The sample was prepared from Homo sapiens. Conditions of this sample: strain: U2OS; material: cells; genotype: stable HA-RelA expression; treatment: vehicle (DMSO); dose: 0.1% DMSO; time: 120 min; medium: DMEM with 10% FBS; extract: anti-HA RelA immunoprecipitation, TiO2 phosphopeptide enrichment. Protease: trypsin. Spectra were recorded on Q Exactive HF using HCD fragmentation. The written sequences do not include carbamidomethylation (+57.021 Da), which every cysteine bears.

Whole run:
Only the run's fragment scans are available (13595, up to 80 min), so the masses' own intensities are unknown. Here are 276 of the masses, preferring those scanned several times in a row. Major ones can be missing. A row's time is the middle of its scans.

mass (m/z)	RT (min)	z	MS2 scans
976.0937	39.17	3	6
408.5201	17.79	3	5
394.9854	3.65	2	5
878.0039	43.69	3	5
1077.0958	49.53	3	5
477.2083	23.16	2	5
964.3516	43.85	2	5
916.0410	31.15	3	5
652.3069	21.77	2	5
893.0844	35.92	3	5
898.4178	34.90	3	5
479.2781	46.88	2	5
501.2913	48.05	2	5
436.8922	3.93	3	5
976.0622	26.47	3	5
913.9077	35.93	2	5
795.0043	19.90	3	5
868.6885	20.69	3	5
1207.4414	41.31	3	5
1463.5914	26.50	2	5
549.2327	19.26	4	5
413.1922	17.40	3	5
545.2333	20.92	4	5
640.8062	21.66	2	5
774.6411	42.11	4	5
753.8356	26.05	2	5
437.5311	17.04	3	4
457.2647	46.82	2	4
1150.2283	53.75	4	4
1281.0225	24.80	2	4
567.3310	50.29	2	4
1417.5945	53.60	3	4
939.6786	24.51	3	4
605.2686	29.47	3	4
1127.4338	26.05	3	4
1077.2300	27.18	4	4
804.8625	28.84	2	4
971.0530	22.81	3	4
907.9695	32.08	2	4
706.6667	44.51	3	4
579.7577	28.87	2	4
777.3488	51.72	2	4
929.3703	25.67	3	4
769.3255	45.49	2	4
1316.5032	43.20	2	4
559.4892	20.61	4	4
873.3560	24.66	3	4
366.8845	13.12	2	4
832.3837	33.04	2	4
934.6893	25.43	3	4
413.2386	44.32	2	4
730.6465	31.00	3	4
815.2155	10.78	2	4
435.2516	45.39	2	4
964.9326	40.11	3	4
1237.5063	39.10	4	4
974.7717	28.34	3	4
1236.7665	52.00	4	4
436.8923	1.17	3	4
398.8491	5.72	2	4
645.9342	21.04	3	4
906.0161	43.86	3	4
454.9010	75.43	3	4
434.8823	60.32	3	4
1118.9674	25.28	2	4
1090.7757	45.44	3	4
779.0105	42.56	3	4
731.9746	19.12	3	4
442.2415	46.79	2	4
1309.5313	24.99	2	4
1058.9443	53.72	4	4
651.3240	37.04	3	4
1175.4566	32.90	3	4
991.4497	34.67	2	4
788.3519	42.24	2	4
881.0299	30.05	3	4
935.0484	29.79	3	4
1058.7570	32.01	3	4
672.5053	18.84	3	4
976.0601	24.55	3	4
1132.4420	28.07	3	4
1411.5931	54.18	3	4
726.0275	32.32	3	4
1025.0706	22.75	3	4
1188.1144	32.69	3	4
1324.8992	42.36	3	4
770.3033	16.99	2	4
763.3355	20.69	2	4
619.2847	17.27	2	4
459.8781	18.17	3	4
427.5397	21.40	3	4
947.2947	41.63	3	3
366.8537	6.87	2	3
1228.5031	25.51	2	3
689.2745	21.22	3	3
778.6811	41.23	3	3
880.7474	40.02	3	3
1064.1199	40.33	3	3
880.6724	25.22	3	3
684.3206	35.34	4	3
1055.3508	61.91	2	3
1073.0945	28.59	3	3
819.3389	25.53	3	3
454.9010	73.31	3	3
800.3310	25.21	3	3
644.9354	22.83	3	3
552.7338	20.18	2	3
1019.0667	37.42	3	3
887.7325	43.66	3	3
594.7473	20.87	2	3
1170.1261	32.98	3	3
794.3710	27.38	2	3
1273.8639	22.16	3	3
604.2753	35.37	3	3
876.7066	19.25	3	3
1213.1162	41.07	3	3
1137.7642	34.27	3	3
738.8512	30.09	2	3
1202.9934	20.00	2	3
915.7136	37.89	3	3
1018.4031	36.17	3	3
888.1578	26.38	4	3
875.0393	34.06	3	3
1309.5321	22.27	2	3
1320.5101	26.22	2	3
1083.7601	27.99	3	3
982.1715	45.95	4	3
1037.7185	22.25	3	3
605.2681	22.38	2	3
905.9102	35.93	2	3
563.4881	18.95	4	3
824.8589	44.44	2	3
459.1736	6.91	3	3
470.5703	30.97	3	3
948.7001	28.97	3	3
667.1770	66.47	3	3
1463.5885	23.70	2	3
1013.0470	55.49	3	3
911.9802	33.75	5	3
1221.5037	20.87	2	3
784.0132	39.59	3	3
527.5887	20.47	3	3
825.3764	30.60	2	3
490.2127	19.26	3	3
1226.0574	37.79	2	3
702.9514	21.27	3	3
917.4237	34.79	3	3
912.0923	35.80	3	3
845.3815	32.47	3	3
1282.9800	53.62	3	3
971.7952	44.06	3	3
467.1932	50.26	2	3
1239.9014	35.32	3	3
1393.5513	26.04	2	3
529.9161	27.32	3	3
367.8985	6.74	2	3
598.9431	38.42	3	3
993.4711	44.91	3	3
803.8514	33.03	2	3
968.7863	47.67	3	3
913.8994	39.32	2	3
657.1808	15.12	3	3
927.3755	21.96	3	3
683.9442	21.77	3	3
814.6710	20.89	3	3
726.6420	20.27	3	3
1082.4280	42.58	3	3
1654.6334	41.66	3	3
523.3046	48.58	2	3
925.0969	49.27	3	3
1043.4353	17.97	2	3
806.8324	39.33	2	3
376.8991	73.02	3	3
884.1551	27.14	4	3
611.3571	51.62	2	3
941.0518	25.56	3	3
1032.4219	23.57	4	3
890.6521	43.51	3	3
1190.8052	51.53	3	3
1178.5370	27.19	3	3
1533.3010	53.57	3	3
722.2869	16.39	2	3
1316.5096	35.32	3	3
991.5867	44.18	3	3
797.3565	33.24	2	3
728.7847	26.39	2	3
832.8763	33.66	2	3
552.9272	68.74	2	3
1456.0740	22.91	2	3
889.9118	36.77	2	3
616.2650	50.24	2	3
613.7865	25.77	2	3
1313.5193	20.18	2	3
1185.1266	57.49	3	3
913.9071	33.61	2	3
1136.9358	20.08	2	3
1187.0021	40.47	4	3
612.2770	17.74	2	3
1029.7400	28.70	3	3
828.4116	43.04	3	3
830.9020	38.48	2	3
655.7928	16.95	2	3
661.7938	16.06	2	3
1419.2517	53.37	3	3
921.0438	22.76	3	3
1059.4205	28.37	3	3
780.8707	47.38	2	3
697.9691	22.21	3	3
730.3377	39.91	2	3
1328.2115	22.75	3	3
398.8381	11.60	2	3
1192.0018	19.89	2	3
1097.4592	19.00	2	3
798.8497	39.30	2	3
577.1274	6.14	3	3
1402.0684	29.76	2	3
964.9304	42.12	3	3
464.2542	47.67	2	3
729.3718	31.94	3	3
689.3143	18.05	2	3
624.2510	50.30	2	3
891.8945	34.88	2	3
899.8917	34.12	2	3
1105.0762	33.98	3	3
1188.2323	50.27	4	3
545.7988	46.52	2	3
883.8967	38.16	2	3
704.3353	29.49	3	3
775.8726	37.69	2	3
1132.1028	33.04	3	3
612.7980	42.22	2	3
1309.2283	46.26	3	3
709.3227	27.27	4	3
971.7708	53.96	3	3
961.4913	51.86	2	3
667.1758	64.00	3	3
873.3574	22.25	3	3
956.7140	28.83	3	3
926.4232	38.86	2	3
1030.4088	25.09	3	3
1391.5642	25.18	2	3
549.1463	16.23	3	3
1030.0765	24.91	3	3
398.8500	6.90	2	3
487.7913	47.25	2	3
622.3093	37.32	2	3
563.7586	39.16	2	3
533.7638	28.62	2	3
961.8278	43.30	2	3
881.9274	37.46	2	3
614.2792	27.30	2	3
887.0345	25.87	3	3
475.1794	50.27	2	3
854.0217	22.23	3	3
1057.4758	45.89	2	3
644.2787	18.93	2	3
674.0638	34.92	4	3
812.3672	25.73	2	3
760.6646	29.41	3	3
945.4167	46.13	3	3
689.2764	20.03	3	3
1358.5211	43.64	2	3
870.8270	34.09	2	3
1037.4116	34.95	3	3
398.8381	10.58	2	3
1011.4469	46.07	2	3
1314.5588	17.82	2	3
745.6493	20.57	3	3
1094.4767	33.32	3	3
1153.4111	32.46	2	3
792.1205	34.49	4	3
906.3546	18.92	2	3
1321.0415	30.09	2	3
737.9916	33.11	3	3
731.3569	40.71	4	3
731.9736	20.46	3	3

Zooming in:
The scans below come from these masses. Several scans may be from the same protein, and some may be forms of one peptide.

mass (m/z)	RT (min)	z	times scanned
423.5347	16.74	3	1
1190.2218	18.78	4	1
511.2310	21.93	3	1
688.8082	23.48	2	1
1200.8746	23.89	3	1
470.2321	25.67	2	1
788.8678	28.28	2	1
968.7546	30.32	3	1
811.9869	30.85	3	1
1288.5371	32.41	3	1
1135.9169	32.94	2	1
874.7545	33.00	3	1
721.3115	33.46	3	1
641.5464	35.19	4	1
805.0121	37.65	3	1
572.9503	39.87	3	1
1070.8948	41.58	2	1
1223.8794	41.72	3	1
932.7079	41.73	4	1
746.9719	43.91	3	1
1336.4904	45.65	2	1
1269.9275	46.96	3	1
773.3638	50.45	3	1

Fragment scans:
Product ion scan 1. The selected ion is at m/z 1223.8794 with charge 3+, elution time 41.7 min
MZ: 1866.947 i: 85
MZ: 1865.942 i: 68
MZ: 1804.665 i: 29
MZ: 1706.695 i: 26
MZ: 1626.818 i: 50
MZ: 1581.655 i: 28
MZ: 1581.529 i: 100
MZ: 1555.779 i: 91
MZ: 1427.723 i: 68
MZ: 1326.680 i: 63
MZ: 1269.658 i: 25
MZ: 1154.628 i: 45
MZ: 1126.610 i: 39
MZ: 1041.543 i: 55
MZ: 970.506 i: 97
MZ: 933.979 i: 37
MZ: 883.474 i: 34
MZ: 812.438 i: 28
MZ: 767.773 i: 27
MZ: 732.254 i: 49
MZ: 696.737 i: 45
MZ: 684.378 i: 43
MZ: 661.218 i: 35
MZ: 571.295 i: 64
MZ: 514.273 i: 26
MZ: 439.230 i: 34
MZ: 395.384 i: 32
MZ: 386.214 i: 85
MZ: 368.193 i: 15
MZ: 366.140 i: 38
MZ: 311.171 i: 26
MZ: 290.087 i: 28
Peptide candidates:
1) MGPPS[+79.9663]PGDDEEEAAAAAGAPAAAGATGDLASAQLGGAPNR 90%
Protein: a variant or close relative of Transcription factor Sp3 (SP3, Q02447)
Fragment annotation: 311.17 APAA internal | 368.19 PAAAG internal | 386.21 y3 | 439.23 PAAAGA internal | 514.27 y5 | 571.30 y6 | 684.38 y7 | 812.44 y8 | 883.47 y9 | 970.51 y10 | 1041.54 y11 | 1154.63 y12 | 1269.66 y13 | 1326.68 y14 | 1427.72 y15 | 1555.78 y17 | 1626.82 y18 | 1706.70 b19-H3PO4 | 1804.67 b19 | 1865.94 y21 | 1866.95 y21 iso1

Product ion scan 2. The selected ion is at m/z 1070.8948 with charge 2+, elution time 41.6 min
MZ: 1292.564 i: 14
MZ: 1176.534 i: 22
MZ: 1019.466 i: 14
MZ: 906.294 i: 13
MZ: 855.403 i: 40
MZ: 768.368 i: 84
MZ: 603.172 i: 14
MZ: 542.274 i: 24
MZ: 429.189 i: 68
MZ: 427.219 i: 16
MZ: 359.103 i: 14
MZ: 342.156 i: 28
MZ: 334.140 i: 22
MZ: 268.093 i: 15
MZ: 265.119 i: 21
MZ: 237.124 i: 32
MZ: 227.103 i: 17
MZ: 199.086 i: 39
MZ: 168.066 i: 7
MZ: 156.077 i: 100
Peptide candidates:
1) TYS[+79.9663]ECEDGTYSPEISWH 95%
Protein: Phosphatidylserine synthase 1 (PTDSS1, P48651)
Fragment annotation: 156.08 y1 | 227.10 PE internal | 237.12 a2 | 265.12 b2 | 334.14 b3-H3PO4 | 342.16 y2 | 427.22 SPEI internal | 429.19 y3 | 542.27 y4 | 768.37 y6 | 855.40 y7 | 1176.53 y10

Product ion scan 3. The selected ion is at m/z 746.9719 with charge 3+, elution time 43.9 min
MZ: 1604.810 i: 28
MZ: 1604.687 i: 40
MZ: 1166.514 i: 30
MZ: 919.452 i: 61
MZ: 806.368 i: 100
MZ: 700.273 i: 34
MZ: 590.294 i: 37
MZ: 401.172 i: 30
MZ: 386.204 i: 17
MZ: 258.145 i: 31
Peptide candidates:
1) SNSCSSIS[+79.9663]VASCISEWEQK 20%
2) SNSCSS[+79.9663]ISVASCISEWEQK 10%
3) SNSCS[+79.9663]SISVASCISEWEQK 10%
4) SNS[+79.9663]CSSISVASCISEWEQK 10%
The site of the modification is ambiguous.
Protein: Kinesin-like protein KIF23 (KIF23, Q02241), if the peptide is right
Fragment annotation for the first candidate: 258.15 y2-NH3 | 386.20 y3-H2O | 590.29 y4 | 806.37 y6 | 919.45 y7 | 1166.51 y9

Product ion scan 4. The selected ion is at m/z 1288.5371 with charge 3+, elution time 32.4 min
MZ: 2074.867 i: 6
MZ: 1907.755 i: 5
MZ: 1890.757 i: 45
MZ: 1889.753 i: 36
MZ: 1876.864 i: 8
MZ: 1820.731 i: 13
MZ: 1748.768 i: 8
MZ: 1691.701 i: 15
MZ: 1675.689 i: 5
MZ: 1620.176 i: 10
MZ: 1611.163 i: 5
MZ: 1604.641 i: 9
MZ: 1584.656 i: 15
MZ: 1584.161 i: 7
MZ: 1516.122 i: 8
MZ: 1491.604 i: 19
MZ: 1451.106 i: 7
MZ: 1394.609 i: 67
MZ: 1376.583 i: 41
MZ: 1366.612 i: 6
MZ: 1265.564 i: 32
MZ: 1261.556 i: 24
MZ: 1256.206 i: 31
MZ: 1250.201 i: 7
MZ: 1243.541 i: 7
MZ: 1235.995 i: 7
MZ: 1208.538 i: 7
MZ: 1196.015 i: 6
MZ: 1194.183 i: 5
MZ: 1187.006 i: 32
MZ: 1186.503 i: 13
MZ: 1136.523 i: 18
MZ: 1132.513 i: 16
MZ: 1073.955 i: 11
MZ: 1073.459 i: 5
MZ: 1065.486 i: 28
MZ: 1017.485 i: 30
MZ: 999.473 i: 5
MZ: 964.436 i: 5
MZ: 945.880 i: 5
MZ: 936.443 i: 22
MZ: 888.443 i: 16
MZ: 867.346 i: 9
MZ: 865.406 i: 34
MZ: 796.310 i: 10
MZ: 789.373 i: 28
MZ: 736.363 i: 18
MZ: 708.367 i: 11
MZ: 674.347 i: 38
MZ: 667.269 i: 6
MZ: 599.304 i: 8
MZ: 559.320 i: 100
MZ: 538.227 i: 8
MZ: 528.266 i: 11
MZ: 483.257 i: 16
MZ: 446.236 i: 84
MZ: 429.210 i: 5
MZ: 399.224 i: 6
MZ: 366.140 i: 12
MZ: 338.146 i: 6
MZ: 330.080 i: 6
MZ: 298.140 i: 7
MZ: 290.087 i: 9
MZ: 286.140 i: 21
Peptide candidates:
1) ADVLEAHEAEAEEPEAGKS[+79.9663]EAEDDEDEVDDLPSSR 99%
Protein: Kinase suppressor of Ras 1 (KSR1, Q8IVT5)
Fragment annotation: 286.14 b3 | 298.14 PEA internal | 338.15 EAH internal | 399.22 b4 | 429.21 y4-NH3 | 446.24 y4 | 483.26 PEAGK internal | 528.27 b5 | 559.32 y5 | 599.30 b6 | 674.35 y6 | 708.37 a7 | 736.36 b7 | 789.37 y7 | 865.41 b8 | 888.44 y8 | 936.44 b9 | 999.47 y9-H2O | 1017.49 y9 | 1065.49 b10 | 1073.46 y20-H3PO4²⁺ | 1073.96 y20-H3PO4²⁺ iso1 | 1132.51 y10 | 1136.52 b11 | 1186.50 y22-H3PO4²⁺ | 1187.01 y22-H3PO4²⁺ iso1 | 1236.00 b23-NH3²⁺ | 1243.54 y11-H2O | 1261.56 y11 | 1265.56 b12 | 1366.61 a13 | 1376.58 y12 | 1394.61 b13 | 1451.11 y27-H3PO4²⁺ | 1491.60 y13 | 1584.16 y29-H3PO4²⁺ | 1584.66 y29-H3PO4²⁺ iso1 | 1691.70 y15 | 1748.77 b17 | 1820.73 y16 | 1876.86 b18 | 1889.75 y17-H3PO4 | 1890.76 y17-H3PO4 iso1 | 2074.87 y19-H3PO4

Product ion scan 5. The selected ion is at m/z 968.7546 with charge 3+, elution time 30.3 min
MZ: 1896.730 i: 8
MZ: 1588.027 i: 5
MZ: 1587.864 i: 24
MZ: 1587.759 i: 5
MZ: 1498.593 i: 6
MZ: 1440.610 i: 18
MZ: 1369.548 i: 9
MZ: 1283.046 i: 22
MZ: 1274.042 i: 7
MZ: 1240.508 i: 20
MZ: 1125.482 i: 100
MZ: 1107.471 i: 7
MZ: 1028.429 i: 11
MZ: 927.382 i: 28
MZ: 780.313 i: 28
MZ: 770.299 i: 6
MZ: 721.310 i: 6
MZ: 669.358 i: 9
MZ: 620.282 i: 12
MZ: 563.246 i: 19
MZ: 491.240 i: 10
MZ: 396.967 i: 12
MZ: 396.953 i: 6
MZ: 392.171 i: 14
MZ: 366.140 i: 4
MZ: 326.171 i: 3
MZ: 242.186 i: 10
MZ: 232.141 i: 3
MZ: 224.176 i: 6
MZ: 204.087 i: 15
Peptide candidates:
1) KIPVENTKAS[+79.9663]EEEEDPTFCEVCGR 75%
2) KIPVENT[+79.9663]KASEEEEDPTFCEVCGR 20%
The site of the modification is ambiguous.
Protein: PHD and RING finger domain-containing protein 1 (PHRF1, Q9P1Y6)
Fragment annotation for the first candidate: 224.18 b2-H2O | 232.14 y2 | 242.19 b2 | 326.17 PVE internal | 392.17 y3 | 491.24 y4 | 563.25 y9²⁺ | 620.28 y5 | 669.36 PVENTK internal | 780.31 y6 | 927.38 y7 | 1028.43 y8 | 1107.47 y9-H2O | 1125.48 y9 | 1240.51 y10 | 1283.05 y22-H3PO4²⁺ | 1369.55 y11 | 1498.59 y12 | 1896.73 y16-H3PO4

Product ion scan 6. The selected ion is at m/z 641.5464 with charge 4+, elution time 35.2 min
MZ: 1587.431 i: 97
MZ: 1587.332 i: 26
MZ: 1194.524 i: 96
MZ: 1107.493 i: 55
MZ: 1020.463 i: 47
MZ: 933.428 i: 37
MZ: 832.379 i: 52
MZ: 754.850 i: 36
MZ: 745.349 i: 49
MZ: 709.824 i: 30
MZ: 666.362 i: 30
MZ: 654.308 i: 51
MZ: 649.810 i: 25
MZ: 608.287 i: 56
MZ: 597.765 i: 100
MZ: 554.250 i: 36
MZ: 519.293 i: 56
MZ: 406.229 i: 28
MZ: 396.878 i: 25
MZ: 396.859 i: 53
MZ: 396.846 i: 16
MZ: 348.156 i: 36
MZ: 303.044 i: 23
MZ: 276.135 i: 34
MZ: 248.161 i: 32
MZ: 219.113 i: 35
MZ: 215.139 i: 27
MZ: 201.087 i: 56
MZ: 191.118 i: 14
Peptide candidates:
1) QKS[+79.9663]PLFQFAEISSSTSHSDASTK 90%
Protein: HMG box transcription factor BBX (BBX, Q8WY36)
Fragment annotation: 191.12 FA-CO internal | 201.09 AE internal | 219.11 FA internal | 248.16 y2 | 276.14 FQ internal | 348.16 FAE internal | 406.23 y4 | 554.25 y11²⁺ | 597.77 y12²⁺ | 608.29 y6 | 654.31 y13²⁺ | 709.82 y14-H2O²⁺ | 745.35 y7 | 832.38 y8 | 933.43 y9 | 1020.46 y10 | 1107.49 y11 | 1194.52 y12

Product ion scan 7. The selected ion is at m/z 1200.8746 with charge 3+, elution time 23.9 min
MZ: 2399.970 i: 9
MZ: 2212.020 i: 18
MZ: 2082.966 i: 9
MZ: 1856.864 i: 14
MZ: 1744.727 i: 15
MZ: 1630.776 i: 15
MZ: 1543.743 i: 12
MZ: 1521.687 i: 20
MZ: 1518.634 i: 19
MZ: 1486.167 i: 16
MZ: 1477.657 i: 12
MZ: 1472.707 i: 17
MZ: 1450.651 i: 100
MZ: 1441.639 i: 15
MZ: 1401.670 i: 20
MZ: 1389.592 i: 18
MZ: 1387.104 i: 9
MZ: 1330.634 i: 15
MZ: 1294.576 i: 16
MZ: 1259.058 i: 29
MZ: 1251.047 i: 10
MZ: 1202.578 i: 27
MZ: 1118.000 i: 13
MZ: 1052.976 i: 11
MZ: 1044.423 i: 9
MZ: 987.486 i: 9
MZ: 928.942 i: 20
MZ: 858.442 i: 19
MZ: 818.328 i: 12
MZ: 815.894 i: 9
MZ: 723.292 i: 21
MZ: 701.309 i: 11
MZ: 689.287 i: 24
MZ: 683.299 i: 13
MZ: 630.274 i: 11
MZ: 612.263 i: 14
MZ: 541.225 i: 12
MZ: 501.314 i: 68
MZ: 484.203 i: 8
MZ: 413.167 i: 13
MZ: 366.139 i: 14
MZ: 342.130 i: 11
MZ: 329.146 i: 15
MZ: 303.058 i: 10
Peptide candidates:
1) AQETEAAPSQAPADEPEPESAAAQSQENQDTRPK + a sodium ion in place of a proton (+21.982 Da) (site open) 90%
Protein: Melanoma-associated antigen D2 (MAGED2, Q9UNF1)
Fragment annotation: 329.15 b3 | 413.17 b4-NH3 | 501.31 y4 | 541.23 b5-H2O | 612.26 b6-H2O | 630.27 b6 | 683.30 b7-H2O | 701.31 b7 | 815.89 y15²⁺ | 858.44 y7 | 928.94 y17²⁺ | 987.49 y8 | 1202.58 y10 | 1259.06 y23²⁺ | 1294.58 y24²⁺ | 1330.63 y11 | 1389.59 b14 | 1401.67 y12 | 1441.64 y27-H2O²⁺ | 1450.65 y27²⁺ | 1472.71 y13 | 1477.66 y28-NH3²⁺ | 1486.17 y28²⁺ | 1518.63 b15 | 1521.69 y29²⁺ | 1543.74 y14 | 1630.78 y15 | 1744.73 b17 | 1856.86 y17 | 2082.97 y19 | 2212.02 y20

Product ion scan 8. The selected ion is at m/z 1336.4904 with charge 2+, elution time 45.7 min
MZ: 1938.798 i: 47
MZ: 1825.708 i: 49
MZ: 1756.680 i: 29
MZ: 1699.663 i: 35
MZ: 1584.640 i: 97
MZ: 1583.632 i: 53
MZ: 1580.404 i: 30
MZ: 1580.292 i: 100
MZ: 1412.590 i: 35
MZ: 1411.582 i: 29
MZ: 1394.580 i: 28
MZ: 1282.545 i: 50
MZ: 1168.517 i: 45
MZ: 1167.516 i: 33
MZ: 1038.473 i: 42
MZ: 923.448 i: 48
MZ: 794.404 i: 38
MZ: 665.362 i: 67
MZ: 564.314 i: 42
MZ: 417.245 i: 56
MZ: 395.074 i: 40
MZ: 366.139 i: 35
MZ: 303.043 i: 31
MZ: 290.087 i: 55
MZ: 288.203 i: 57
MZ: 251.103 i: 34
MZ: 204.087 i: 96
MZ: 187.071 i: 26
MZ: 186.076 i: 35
Peptide candidates:
1) DYGDGELS[+79.9663]GDGDEDEDEETFELR 90%
2) DY[+79.9663]GDGELSGDGDEDEDEETFELR 5%
The site of the modification is ambiguous.
Protein: Pleckstrin homology domain-containing family H member 3 (PLEKHH3, Q7Z736)
Fragment annotation for the first candidate: 187.07 GE internal | 251.10 a2 | 288.20 y2 | 417.25 y3 | 564.31 y4 | 665.36 y5 | 794.40 y6 | 923.45 y7 | 1038.47 y8 | 1167.52 y9 | 1168.52 y9 iso1 | 1282.55 y10 | 1411.58 y11 | 1412.59 y11 iso1 | 1583.63 y13 | 1584.64 y13 iso1

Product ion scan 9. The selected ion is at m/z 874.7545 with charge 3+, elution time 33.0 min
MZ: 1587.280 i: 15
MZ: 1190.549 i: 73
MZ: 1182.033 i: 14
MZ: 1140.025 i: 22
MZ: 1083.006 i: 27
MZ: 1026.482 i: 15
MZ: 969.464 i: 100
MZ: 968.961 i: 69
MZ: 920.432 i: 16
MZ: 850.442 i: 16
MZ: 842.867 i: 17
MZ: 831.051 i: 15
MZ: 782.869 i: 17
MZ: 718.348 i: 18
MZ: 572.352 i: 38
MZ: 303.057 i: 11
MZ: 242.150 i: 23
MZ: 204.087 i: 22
Peptide candidates:
1) IQTNNNPFQEEQRGDYDLNAVR isolated at M+1 90%
Protein: Isoform 4 of Transcription factor p65 (RELA, Q04206-4)
Fragment annotation: 242.15 b2 | 572.35 y5 | 718.35 y12²⁺ | 782.87 y13²⁺ | 850.44 y7 | 920.43 y15²⁺ | 968.96 y16²⁺ | 969.46 y16²⁺ iso1 | 1083.01 y18²⁺ | 1140.03 y19²⁺ | 1182.03 y20-NH3²⁺ | 1190.55 y20²⁺

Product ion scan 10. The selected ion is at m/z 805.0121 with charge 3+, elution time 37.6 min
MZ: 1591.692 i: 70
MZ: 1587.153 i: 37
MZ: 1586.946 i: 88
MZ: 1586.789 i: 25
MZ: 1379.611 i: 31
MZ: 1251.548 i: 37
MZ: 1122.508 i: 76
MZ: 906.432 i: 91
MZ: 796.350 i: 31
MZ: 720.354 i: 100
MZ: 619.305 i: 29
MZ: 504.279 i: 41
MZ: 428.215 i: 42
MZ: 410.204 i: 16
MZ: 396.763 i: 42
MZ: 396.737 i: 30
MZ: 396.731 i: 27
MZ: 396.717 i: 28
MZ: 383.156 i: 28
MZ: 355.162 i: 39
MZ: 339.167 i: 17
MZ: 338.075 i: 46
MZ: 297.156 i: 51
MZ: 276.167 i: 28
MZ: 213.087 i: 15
Peptide candidates:
1) S[+79.9663]STVAPAQPDGAESEWTDVETR 55%
2) SS[+79.9663]TVAPAQPDGAESEWTDVETR 20%
3) SST[+79.9663]VAPAQPDGAESEWTDVETR 15%
The site of the modification is ambiguous.
Protein: Kinesin-like protein KIF23 (KIF23, Q02241)
Fragment annotation for the first candidate: 213.09 PD internal | 276.17 y2 | 297.16 PAQ internal | 338.08 b3-H2O | 428.22 b5-H3PO4 | 504.28 y4 | 619.31 y5 | 720.35 y6 | 796.35 y14²⁺ | 906.43 y7 | 1122.51 y9 | 1251.55 y10 | 1379.61 y12 | 1591.69 y14

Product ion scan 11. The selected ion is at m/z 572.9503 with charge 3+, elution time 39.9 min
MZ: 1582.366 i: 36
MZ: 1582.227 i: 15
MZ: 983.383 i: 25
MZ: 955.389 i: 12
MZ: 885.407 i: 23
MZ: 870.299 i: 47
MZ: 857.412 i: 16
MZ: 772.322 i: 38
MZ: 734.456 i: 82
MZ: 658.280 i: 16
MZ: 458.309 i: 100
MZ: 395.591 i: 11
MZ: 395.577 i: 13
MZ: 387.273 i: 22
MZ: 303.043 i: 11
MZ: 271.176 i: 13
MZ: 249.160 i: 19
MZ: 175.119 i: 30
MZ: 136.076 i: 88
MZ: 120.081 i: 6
Peptide candidates:
1) RTSS[+79.9663]EDNLYLAVLR 35%
2) RTS[+79.9663]SEDNLYLAVLR 35%
3) RT[+79.9663]SSEDNLYLAVLR 15%
The site of the modification is ambiguous.
Protein: Isoform 4 of Plectin (PLEC, Q15149-4)
Fragment annotation for the first candidate: 136.08 imm. Y | 175.12 y1 | 271.18 y2-NH3 | 387.27 y3 | 458.31 y4 | 658.28 b6-H3PO4 | 734.46 y6 | 772.32 b7-H3PO4 | 870.30 b7 | 885.41 b8-H3PO4 | 955.39 a8 | 983.38 b8

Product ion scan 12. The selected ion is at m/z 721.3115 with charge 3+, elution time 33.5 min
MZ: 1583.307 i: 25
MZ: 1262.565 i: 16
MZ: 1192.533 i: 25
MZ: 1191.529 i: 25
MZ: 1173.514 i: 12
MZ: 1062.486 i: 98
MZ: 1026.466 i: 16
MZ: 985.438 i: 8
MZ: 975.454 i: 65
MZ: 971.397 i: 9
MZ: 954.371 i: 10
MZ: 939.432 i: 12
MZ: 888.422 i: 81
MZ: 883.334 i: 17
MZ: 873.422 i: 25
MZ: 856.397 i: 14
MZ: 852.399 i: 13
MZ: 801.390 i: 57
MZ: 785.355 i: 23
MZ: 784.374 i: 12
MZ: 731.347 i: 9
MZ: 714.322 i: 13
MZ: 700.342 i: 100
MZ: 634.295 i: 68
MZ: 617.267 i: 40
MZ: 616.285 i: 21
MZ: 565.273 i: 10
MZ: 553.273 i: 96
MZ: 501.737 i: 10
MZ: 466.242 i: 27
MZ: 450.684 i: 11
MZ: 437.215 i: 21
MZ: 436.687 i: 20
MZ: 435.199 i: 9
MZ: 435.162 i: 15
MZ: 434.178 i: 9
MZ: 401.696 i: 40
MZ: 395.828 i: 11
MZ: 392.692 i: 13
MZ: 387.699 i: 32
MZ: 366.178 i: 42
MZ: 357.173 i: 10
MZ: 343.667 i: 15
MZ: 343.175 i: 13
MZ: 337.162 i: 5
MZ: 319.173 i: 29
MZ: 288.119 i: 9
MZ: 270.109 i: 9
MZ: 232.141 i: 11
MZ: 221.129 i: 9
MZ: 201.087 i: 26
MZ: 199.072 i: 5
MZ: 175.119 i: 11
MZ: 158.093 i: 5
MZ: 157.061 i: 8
Peptide candidates:
1) QAHDLS[+79.9663]PAAESSSTFSFSGR 99%
Protein: Supervillin (SVIL, O95425)
Fragment annotation: 158.09 y1-NH3 | 175.12 y1 | 201.09 AE internal | 232.14 y2 | 270.11 AES-H2O internal | 288.12 AES internal | 319.17 y3 | 337.16 b3 | 366.18 b7-H3PO4²⁺ | 401.70 b8-H3PO4²⁺ | 434.18 b4-H2O | 435.16 b4-NH3 | 437.22 b9-H3PO4²⁺ | 450.68 b8²⁺ | 466.24 y4 | 501.74 b10-H3PO4²⁺ | 553.27 y5 | 565.27 b5 | 634.30 b6-H3PO4 | 700.34 y6 | 731.35 b7-H3PO4 | 801.39 y7 | 873.42 b9-H3PO4 | 883.33 b8-NH3 | 888.42 y8 | 954.37 b9-NH3 | 971.40 b9 | 975.45 y9 | 1062.49 y10 | 1173.51 y11-H2O | 1191.53 y11 | 1192.53 y11 iso1 | 1262.57 y12

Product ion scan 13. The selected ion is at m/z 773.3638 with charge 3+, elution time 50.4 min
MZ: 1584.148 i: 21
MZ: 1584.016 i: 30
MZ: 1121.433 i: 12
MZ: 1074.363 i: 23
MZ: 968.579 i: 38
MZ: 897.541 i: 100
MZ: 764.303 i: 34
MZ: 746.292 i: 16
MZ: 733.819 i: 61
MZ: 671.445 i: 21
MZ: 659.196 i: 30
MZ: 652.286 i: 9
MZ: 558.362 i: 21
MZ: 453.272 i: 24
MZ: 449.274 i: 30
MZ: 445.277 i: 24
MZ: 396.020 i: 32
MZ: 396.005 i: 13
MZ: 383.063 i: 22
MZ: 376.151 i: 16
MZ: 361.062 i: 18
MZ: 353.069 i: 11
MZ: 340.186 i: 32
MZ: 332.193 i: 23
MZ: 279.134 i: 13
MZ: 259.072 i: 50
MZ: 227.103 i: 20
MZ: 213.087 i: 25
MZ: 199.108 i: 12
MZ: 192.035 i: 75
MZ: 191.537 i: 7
Peptide candidates:
1) T[+79.9663]NTFCGTPDYIAPEILLGQK 40%
2) TNTFCGT[+79.9663]PDYIAPEILLGQK 35%
3) TNT[+79.9663]FCGTPDYIAPEILLGQK 10%
The site of the modification is ambiguous.
Protein: Protein kinase C theta type (PRKCQ, Q04759)
Fragment annotation for the first candidate: 332.19 y3 | 340.19 PEI internal | 376.15 PDY internal | 445.28 y4 | 449.27 y8²⁺ | 453.27 PEIL internal | 558.36 y5 | 671.45 y6 | 764.30 b7-H3PO4 | 897.54 y8 | 968.58 y9 | 1074.36 b9

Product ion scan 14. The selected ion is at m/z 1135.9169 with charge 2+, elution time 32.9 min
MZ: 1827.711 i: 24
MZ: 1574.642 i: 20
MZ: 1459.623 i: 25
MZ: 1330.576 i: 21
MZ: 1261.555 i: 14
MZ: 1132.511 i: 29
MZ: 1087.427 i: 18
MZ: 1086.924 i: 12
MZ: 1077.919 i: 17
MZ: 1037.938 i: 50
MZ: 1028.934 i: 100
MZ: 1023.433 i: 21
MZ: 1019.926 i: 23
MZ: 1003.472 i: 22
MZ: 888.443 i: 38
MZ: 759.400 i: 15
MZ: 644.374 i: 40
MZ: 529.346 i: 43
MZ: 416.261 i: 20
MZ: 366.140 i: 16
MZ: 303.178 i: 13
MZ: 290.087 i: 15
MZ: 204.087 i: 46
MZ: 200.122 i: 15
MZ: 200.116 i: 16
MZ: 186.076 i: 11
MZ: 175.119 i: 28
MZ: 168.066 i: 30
Peptide candidates:
1) KTS[+79.9663]SDDES[+79.9663]EEDEDDLLQR 40%
2) KTSS[+79.9663]DDES[+79.9663]EEDEDDLLQR 35%
3) KT[+79.9663]SSDDES[+79.9663]EEDEDDLLQR 25%
The site of the modification is ambiguous.
Protein: U3 small nucleolar RNA-associated protein 18 homolog (UTP18, Q9Y5J1)
Fragment annotation for the first candidate: 175.12 y1 | 303.18 y2 | 416.26 y3 | 529.35 y4 | 644.37 y5 | 759.40 y6 | 888.44 y7 | 1003.47 y8 | 1086.92 prec-H3PO4²⁺ | 1087.43 prec-H3PO4²⁺ iso1 | 1132.51 y9 | 1261.56 y10 | 1330.58 y11-H3PO4 | 1459.62 y12-H3PO4 | 1574.64 y13-H3PO4

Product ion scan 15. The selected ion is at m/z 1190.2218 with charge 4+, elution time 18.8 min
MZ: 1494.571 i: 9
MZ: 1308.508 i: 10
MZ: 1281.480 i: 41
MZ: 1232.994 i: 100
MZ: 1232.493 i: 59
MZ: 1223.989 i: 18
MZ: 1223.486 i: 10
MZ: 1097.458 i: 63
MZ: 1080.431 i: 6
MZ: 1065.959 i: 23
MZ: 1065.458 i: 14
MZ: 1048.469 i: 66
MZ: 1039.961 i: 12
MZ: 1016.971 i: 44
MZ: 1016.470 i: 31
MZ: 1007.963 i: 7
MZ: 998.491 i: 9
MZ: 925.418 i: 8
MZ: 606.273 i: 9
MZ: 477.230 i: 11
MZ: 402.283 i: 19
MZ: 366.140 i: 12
Peptide candidates: no reliable match

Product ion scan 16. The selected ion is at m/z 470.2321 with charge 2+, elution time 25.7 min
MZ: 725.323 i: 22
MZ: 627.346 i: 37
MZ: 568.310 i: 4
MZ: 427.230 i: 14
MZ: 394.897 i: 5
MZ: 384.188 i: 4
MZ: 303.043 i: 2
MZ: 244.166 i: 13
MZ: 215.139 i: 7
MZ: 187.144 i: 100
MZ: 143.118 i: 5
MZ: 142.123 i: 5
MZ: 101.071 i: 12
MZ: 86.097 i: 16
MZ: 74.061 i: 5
Peptide candidates:
1) TISINS[+79.9663]PK 85%
Protein: PHD and RING finger domain-containing protein 1 (PHRF1, Q9P1Y6)
Fragment annotation: 74.06 a1 | 86.10 imm. L/I | 187.14 a2 | 215.14 b2 | 244.17 y2 | 427.23 y4-H3PO4 | 627.35 y6-H3PO4 | 725.32 y6

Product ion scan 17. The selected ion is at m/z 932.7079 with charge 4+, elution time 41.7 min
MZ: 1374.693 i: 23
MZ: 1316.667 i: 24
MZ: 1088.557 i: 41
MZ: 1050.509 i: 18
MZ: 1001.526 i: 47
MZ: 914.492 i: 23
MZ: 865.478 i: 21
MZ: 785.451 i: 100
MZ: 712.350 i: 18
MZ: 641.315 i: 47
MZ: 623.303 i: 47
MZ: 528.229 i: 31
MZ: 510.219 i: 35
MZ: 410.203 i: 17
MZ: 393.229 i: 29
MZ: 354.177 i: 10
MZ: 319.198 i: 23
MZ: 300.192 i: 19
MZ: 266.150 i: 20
Peptide candidates:
1) LVSPPASAAASSPSSS[+79.9663]PSPQPVSELDLSSEPQQLTAK 15%
2) LVSPPASAAASS[+79.9663]PSSSPSPQPVSELDLSSEPQQLTAK 15%
3) LVSPPASAAASSPSSSPS[+79.9663]PQPVSELDLSSEPQQLTAK 15%
The site of the modification is ambiguous.
Protein: Isoform 2 of Protein LSM14 homolog B (LSM14B, Q9BX40-2) (or a close relative), if the peptide is right
Fragment annotation for the first candidate: 266.15 PPA internal | 300.19 b3 | 319.20 y3 | 354.18 PQQ internal | 393.23 y7²⁺ | 410.20 PSPQ internal | 641.32 PVSELD internal | 785.45 y7 | 865.48 b10 | 914.49 y8 | 1001.53 y9 | 1088.56 y10 | 1316.67 y12

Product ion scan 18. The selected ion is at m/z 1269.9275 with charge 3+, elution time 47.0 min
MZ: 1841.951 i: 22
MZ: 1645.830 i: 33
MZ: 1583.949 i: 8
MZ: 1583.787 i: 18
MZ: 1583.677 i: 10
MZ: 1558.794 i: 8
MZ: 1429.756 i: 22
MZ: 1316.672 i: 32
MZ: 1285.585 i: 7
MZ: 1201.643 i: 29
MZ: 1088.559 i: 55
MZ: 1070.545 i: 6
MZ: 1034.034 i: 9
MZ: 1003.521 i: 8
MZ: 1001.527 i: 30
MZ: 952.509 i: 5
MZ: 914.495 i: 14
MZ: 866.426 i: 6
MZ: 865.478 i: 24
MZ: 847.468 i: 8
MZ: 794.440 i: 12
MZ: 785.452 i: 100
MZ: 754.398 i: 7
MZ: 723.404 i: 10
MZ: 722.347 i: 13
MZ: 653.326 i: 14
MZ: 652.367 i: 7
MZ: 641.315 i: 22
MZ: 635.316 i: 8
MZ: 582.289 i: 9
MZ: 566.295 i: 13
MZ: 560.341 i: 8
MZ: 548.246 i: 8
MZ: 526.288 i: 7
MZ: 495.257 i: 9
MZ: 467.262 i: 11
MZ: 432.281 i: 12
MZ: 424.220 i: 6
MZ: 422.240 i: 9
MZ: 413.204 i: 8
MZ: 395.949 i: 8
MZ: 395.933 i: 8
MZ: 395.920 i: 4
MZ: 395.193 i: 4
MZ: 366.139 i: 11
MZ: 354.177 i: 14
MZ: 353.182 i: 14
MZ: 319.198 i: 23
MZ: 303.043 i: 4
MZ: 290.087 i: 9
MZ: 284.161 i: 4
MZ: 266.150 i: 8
Peptide candidates:
1) LVSPPASAAASSPSSS[+79.9663]PS[+79.9663]PQPVSELDLSSEPQQLTAK 20%
2) LVSPPASAAASS[+79.9663]PSSS[+79.9663]PSPQPVSELDLSSEPQQLTAK 20%
3) LVSPPASAAASS[+79.9663]PSSSPS[+79.9663]PQPVSELDLSSEPQQLTAK 15%
4) LVSPPASAAASS[+79.9663]PS[+79.9663]SSPSPQPVSELDLSSEPQQLTAK 10%
The site of the modification is ambiguous.
Protein: Isoform 2 of Protein LSM14 homolog B (LSM14B, Q9BX40-2) (or a close relative), if the peptide is right
Fragment annotation for the first candidate: 266.15 PPA internal | 284.16 VSP internal | 319.20 y3 | 353.18 SPPA internal | 354.18 PQQ internal | 413.20 PVSE internal | 422.24 PQPV internal | 424.22 PPASA internal | 432.28 y4 | 467.26 PQQL internal | 495.26 PPASAA internal | 526.29 PVSEL internal | 560.34 y5 | 641.32 PVSELD internal | 652.37 b7 | 723.40 b8 | 785.45 y7 | 794.44 b9 | 847.47 b10-H2O | 865.48 b10 | 914.50 y8 | 952.51 b11 | 1001.53 y9 | 1034.03 y19²⁺ | 1070.55 y10-H2O | 1088.56 y10 | 1201.64 y11 | 1316.67 y12 | 1429.76 y13 | 1558.79 y14 | 1645.83 y15 | 1841.95 y17

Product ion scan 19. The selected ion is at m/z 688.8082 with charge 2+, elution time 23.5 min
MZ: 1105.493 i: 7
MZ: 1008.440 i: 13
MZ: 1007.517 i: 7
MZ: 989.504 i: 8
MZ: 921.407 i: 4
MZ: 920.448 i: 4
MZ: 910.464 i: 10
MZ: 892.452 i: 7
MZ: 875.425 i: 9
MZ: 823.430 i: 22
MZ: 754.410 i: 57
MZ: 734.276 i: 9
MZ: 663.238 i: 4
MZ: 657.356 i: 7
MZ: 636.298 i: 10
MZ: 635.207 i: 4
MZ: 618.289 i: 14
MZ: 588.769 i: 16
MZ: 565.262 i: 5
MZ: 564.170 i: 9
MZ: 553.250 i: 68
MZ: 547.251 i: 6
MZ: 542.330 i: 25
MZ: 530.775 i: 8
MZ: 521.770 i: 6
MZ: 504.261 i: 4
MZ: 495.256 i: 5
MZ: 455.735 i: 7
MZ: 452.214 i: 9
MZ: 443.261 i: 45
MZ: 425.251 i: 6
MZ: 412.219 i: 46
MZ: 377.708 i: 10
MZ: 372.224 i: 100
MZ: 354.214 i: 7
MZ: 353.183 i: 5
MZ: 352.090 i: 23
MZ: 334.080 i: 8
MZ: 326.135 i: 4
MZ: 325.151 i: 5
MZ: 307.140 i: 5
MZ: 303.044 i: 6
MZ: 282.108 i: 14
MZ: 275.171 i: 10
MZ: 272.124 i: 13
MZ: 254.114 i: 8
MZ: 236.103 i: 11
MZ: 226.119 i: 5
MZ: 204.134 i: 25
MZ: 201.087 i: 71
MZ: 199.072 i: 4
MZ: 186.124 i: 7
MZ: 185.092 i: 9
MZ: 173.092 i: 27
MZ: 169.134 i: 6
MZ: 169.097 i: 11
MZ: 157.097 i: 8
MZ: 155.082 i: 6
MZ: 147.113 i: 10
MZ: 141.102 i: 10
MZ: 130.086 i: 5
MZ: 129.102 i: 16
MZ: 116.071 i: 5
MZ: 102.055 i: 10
Peptide candidates:
1) AEAPSS[+79.9663]PDVAPAGK 99%
Protein: PHD and RING finger domain-containing protein 1 (PHRF1, Q9P1Y6)
Fragment annotation: 102.06 imm. E | 129.10 y1-H2O | 130.09 y1-NH3 | 141.10 AP-CO internal | 147.11 y1 | 157.10 PS-CO internal | 169.10 AP internal | 173.09 a2 | 185.09 PS internal | 186.12 y2-H2O | 201.09 b2 | 204.13 y2 | 226.12 PAG internal | 254.11 b3-H2O | 272.12 b3 | 275.17 y3 | 334.08 PSS[+79.9663]-H2O internal | 352.09 PSS[+79.9663] internal | 354.21 y4-H2O | 372.22 y4 | 377.71 y8²⁺ | 412.22 y9-H3PO4²⁺ | 443.26 y5 | 455.74 y10-H3PO4²⁺ | 504.26 y11-H3PO4²⁺ | 542.33 y6 | 553.25 y11²⁺ | 564.17 PSS[+79.9663]PD internal | 588.77 y12²⁺ | 657.36 y7 | 663.24 PSS[+79.9663]PDV internal | 754.41 y8 | 823.43 y9-H3PO4 | 910.46 y10-H3PO4 | 921.41 y9 | 1007.52 y11-H3PO4 | 1008.44 y10 | 1105.49 y11

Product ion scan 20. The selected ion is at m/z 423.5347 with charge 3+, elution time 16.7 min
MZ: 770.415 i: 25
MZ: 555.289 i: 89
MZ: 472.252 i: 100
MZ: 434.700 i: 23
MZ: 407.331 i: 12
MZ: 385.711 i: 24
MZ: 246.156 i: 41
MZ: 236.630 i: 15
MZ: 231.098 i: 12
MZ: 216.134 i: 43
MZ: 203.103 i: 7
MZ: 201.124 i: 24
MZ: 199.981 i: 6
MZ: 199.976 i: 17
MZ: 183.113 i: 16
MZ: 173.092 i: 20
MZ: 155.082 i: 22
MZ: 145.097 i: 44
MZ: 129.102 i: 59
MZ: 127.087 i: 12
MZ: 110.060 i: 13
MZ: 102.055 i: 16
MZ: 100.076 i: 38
Peptide candidates:
1) ATEVSKT[+79.9663]PEAR 95%
Protein: Melanoma-associated antigen D2 (MAGED2, Q9UNF1)
Fragment annotation: 102.06 imm. E | 145.10 a2 | 155.08 b2-H2O | 173.09 b2 | 203.10 TE-CO internal | 216.13 SK internal | 231.10 TE internal | 236.63 y4²⁺ | 246.16 y2 | 385.71 y7-H3PO4²⁺ | 434.70 y7²⁺ | 472.25 y4 | 555.29 y5-H3PO4 | 770.42 y7-H3PO4

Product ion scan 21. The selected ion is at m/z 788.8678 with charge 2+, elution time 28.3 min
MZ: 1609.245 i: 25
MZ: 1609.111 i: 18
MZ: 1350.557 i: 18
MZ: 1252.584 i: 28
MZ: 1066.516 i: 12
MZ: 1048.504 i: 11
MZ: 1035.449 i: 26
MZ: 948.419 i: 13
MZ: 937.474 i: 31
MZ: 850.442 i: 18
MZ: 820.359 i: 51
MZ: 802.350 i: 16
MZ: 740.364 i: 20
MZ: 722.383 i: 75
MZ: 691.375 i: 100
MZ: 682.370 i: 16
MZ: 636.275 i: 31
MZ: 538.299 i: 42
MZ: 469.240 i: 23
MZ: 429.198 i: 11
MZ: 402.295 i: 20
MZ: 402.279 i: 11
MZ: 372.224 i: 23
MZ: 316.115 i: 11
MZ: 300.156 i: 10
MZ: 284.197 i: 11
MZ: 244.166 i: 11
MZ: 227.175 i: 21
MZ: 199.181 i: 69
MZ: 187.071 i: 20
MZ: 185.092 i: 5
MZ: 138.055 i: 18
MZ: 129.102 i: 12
Peptide candidates:
1) ILGEESGAPSPS[+79.9663]PQK 99%
Protein: Serine/threonine-protein kinase TAO2 (TAOK2, Q9UL54)
Fragment annotation: 129.10 y1-H2O | 185.09 PS internal | 187.07 GE internal | 199.18 a2 | 227.18 b2 | 284.20 b3 | 300.16 LGE internal | 316.12 GEE internal | 372.22 y3 | 429.20 LGEE internal | 469.24 y10-H3PO4²⁺ | 538.30 y5-H3PO4 | 636.28 y5 | 722.38 y7-H3PO4 | 802.35 y7-H2O | 820.36 y7 | 850.44 y9-H3PO4 | 937.47 y10-H3PO4 | 948.42 y9 | 1035.45 y10 | 1066.52 y11-H3PO4 | 1252.58 y13-H3PO4 | 1350.56 y13

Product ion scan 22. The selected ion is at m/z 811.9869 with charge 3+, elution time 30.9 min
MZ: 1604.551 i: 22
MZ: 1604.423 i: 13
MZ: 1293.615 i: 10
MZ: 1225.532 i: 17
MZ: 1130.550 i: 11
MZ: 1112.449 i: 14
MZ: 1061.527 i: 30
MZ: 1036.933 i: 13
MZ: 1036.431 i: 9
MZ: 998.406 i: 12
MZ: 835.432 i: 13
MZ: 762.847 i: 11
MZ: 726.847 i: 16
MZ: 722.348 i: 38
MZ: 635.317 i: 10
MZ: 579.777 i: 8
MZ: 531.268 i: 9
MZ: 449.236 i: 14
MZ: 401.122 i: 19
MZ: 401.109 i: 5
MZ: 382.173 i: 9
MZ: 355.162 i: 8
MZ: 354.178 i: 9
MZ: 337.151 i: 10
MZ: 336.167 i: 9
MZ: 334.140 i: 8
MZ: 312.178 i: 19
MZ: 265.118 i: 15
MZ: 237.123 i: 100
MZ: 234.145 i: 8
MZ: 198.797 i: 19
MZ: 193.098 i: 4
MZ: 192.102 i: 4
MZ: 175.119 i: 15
Relative to scan 2, this peptide measures about 293.16 Da heavier. Shared peaks include scan 2's b2. Moved by the same mass: that scan's y1 to 449.24 (y3 here), y2 to 635.32 (y4 here), y3 to 722.35 (y5 here), y4 to 835.43 (y6 here), y6 to 1061.53 (y8 here).
Peptide candidates:
1) TYSECEDGTYS[+79.9663]PEISWHHR 95%
Protein: Phosphatidylserine synthase 1 (PTDSS1, P48651)
Fragment annotation: 175.12 y1 | 237.12 a2 | 265.12 b2 | 312.18 y2 | 334.14 b3-H2O | 449.24 y3 | 531.27 y8²⁺ | 635.32 y4 | 722.35 y5 | 835.43 y6 | 1036.43 y17-H3PO4²⁺ | 1036.93 y17-H3PO4²⁺ iso1 | 1061.53 y8 | 1130.55 y9-H3PO4 | 1293.62 y10-H3PO4

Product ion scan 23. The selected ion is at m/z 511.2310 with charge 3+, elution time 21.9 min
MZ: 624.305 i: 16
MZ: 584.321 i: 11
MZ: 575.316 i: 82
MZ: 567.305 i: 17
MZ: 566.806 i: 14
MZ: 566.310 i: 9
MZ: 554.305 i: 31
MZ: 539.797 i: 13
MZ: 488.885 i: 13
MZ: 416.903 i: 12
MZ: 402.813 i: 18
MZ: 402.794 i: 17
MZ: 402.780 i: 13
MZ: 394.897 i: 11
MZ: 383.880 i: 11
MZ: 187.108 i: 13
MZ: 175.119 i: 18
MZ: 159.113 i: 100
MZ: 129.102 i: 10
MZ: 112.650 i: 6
Peptide candidates: no peptide assigned

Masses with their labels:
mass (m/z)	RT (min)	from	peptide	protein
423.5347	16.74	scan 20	ATEVSKT[+79.9663]PEAR	MAGED2
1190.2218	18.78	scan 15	unassigned	-
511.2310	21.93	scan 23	unassigned	-
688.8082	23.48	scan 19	AEAPSS[+79.9663]PDVAPAGK	PHRF1
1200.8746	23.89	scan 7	AQETEAAPSQAPADEPEPESAAAQSQENQDTRPK plus a sodium ion in place of a proton (+21.982 Da), site not determined	MAGED2
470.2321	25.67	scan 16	TISINS[+79.9663]PK	PHRF1
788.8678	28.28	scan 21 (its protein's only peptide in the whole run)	ILGEESGAPSPS[+79.9663]PQK	TAOK2 (rests on one peptide)
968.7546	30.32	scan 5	KIPVENTKAS[+79.9663]EEEEDPTFCEVCGR (site uncertain)	PHRF1
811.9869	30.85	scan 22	TYSECEDGTYS[+79.9663]PEISWHHR	PTDSS1
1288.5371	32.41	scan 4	ADVLEAHEAEAEEPEAGKS[+79.9663]EAEDDEDEVDDLPSSR	KSR1
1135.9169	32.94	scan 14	KTS[+79.9663]SDDES[+79.9663]EEDEDDLLQR (site uncertain)	UTP18
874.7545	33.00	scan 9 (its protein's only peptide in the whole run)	IQTNNNPFQEEQRGDYDLNAVR isolated at M+1	RELA (rests on one peptide)
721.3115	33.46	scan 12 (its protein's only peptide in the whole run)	QAHDLS[+79.9663]PAAESSSTFSFSGR	SVIL (rests on one peptide)
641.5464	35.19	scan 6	QKS[+79.9663]PLFQFAEISSSTSHSDASTK	BBX
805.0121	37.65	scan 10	S[+79.9663]STVAPAQPDGAESEWTDVETR (site uncertain)	KIF23
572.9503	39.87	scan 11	RTSS[+79.9663]EDNLYLAVLR (site uncertain)	PLEC
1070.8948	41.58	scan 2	TYS[+79.9663]ECEDGTYSPEISWH	PTDSS1
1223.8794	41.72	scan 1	MGPPS[+79.9663]PGDDEEEAAAAAGAPAAAGATGDLASAQLGGAPNR	a variant or close relative of SP3
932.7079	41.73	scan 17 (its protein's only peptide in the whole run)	LVSPPASAAASSPSSS[+79.9663]PSPQPVSELDLSSEPQQLTAK (only a guess)	LSM14B (or a close relative), if the peptide is right (rests on one peptide)
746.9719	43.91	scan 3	SNSCSSIS[+79.9663]VASCISEWEQK (only a guess)	KIF23, if the peptide is right
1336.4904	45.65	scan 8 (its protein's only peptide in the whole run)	DYGDGELS[+79.9663]GDGDEDEDEETFELR (site uncertain)	PLEKHH3 (rests on one peptide)
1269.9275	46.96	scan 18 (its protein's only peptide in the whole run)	LVSPPASAAASSPSSS[+79.9663]PS[+79.9663]PQPVSELDLSSEPQQLTAK (only a guess)	LSM14B (or a close relative), if the peptide is right (rests on one peptide)
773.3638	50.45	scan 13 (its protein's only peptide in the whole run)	T[+79.9663]NTFCGTPDYIAPEILLGQK (site uncertain)	PRKCQ (rests on one peptide)

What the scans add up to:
- Scans 2 and 22: 2 peptides of Phosphatidylserine synthase 1 (PTDSS1, P48651). These scans cover residues 415-433 of its 473 residues.
- Scans 5, 16 and 19: 3 peptides of PHD and RING finger domain-containing protein 1 (PHRF1, Q9P1Y6). These scans cover residues 168-191, 862-869 and 1355-1368 of its 1649 residues.
- Scans 7 and 20: 2 peptides of Melanoma-associated antigen D2 (MAGED2, Q9UNF1). These scans cover residues 66-76 and 138-171 of its 606 residues.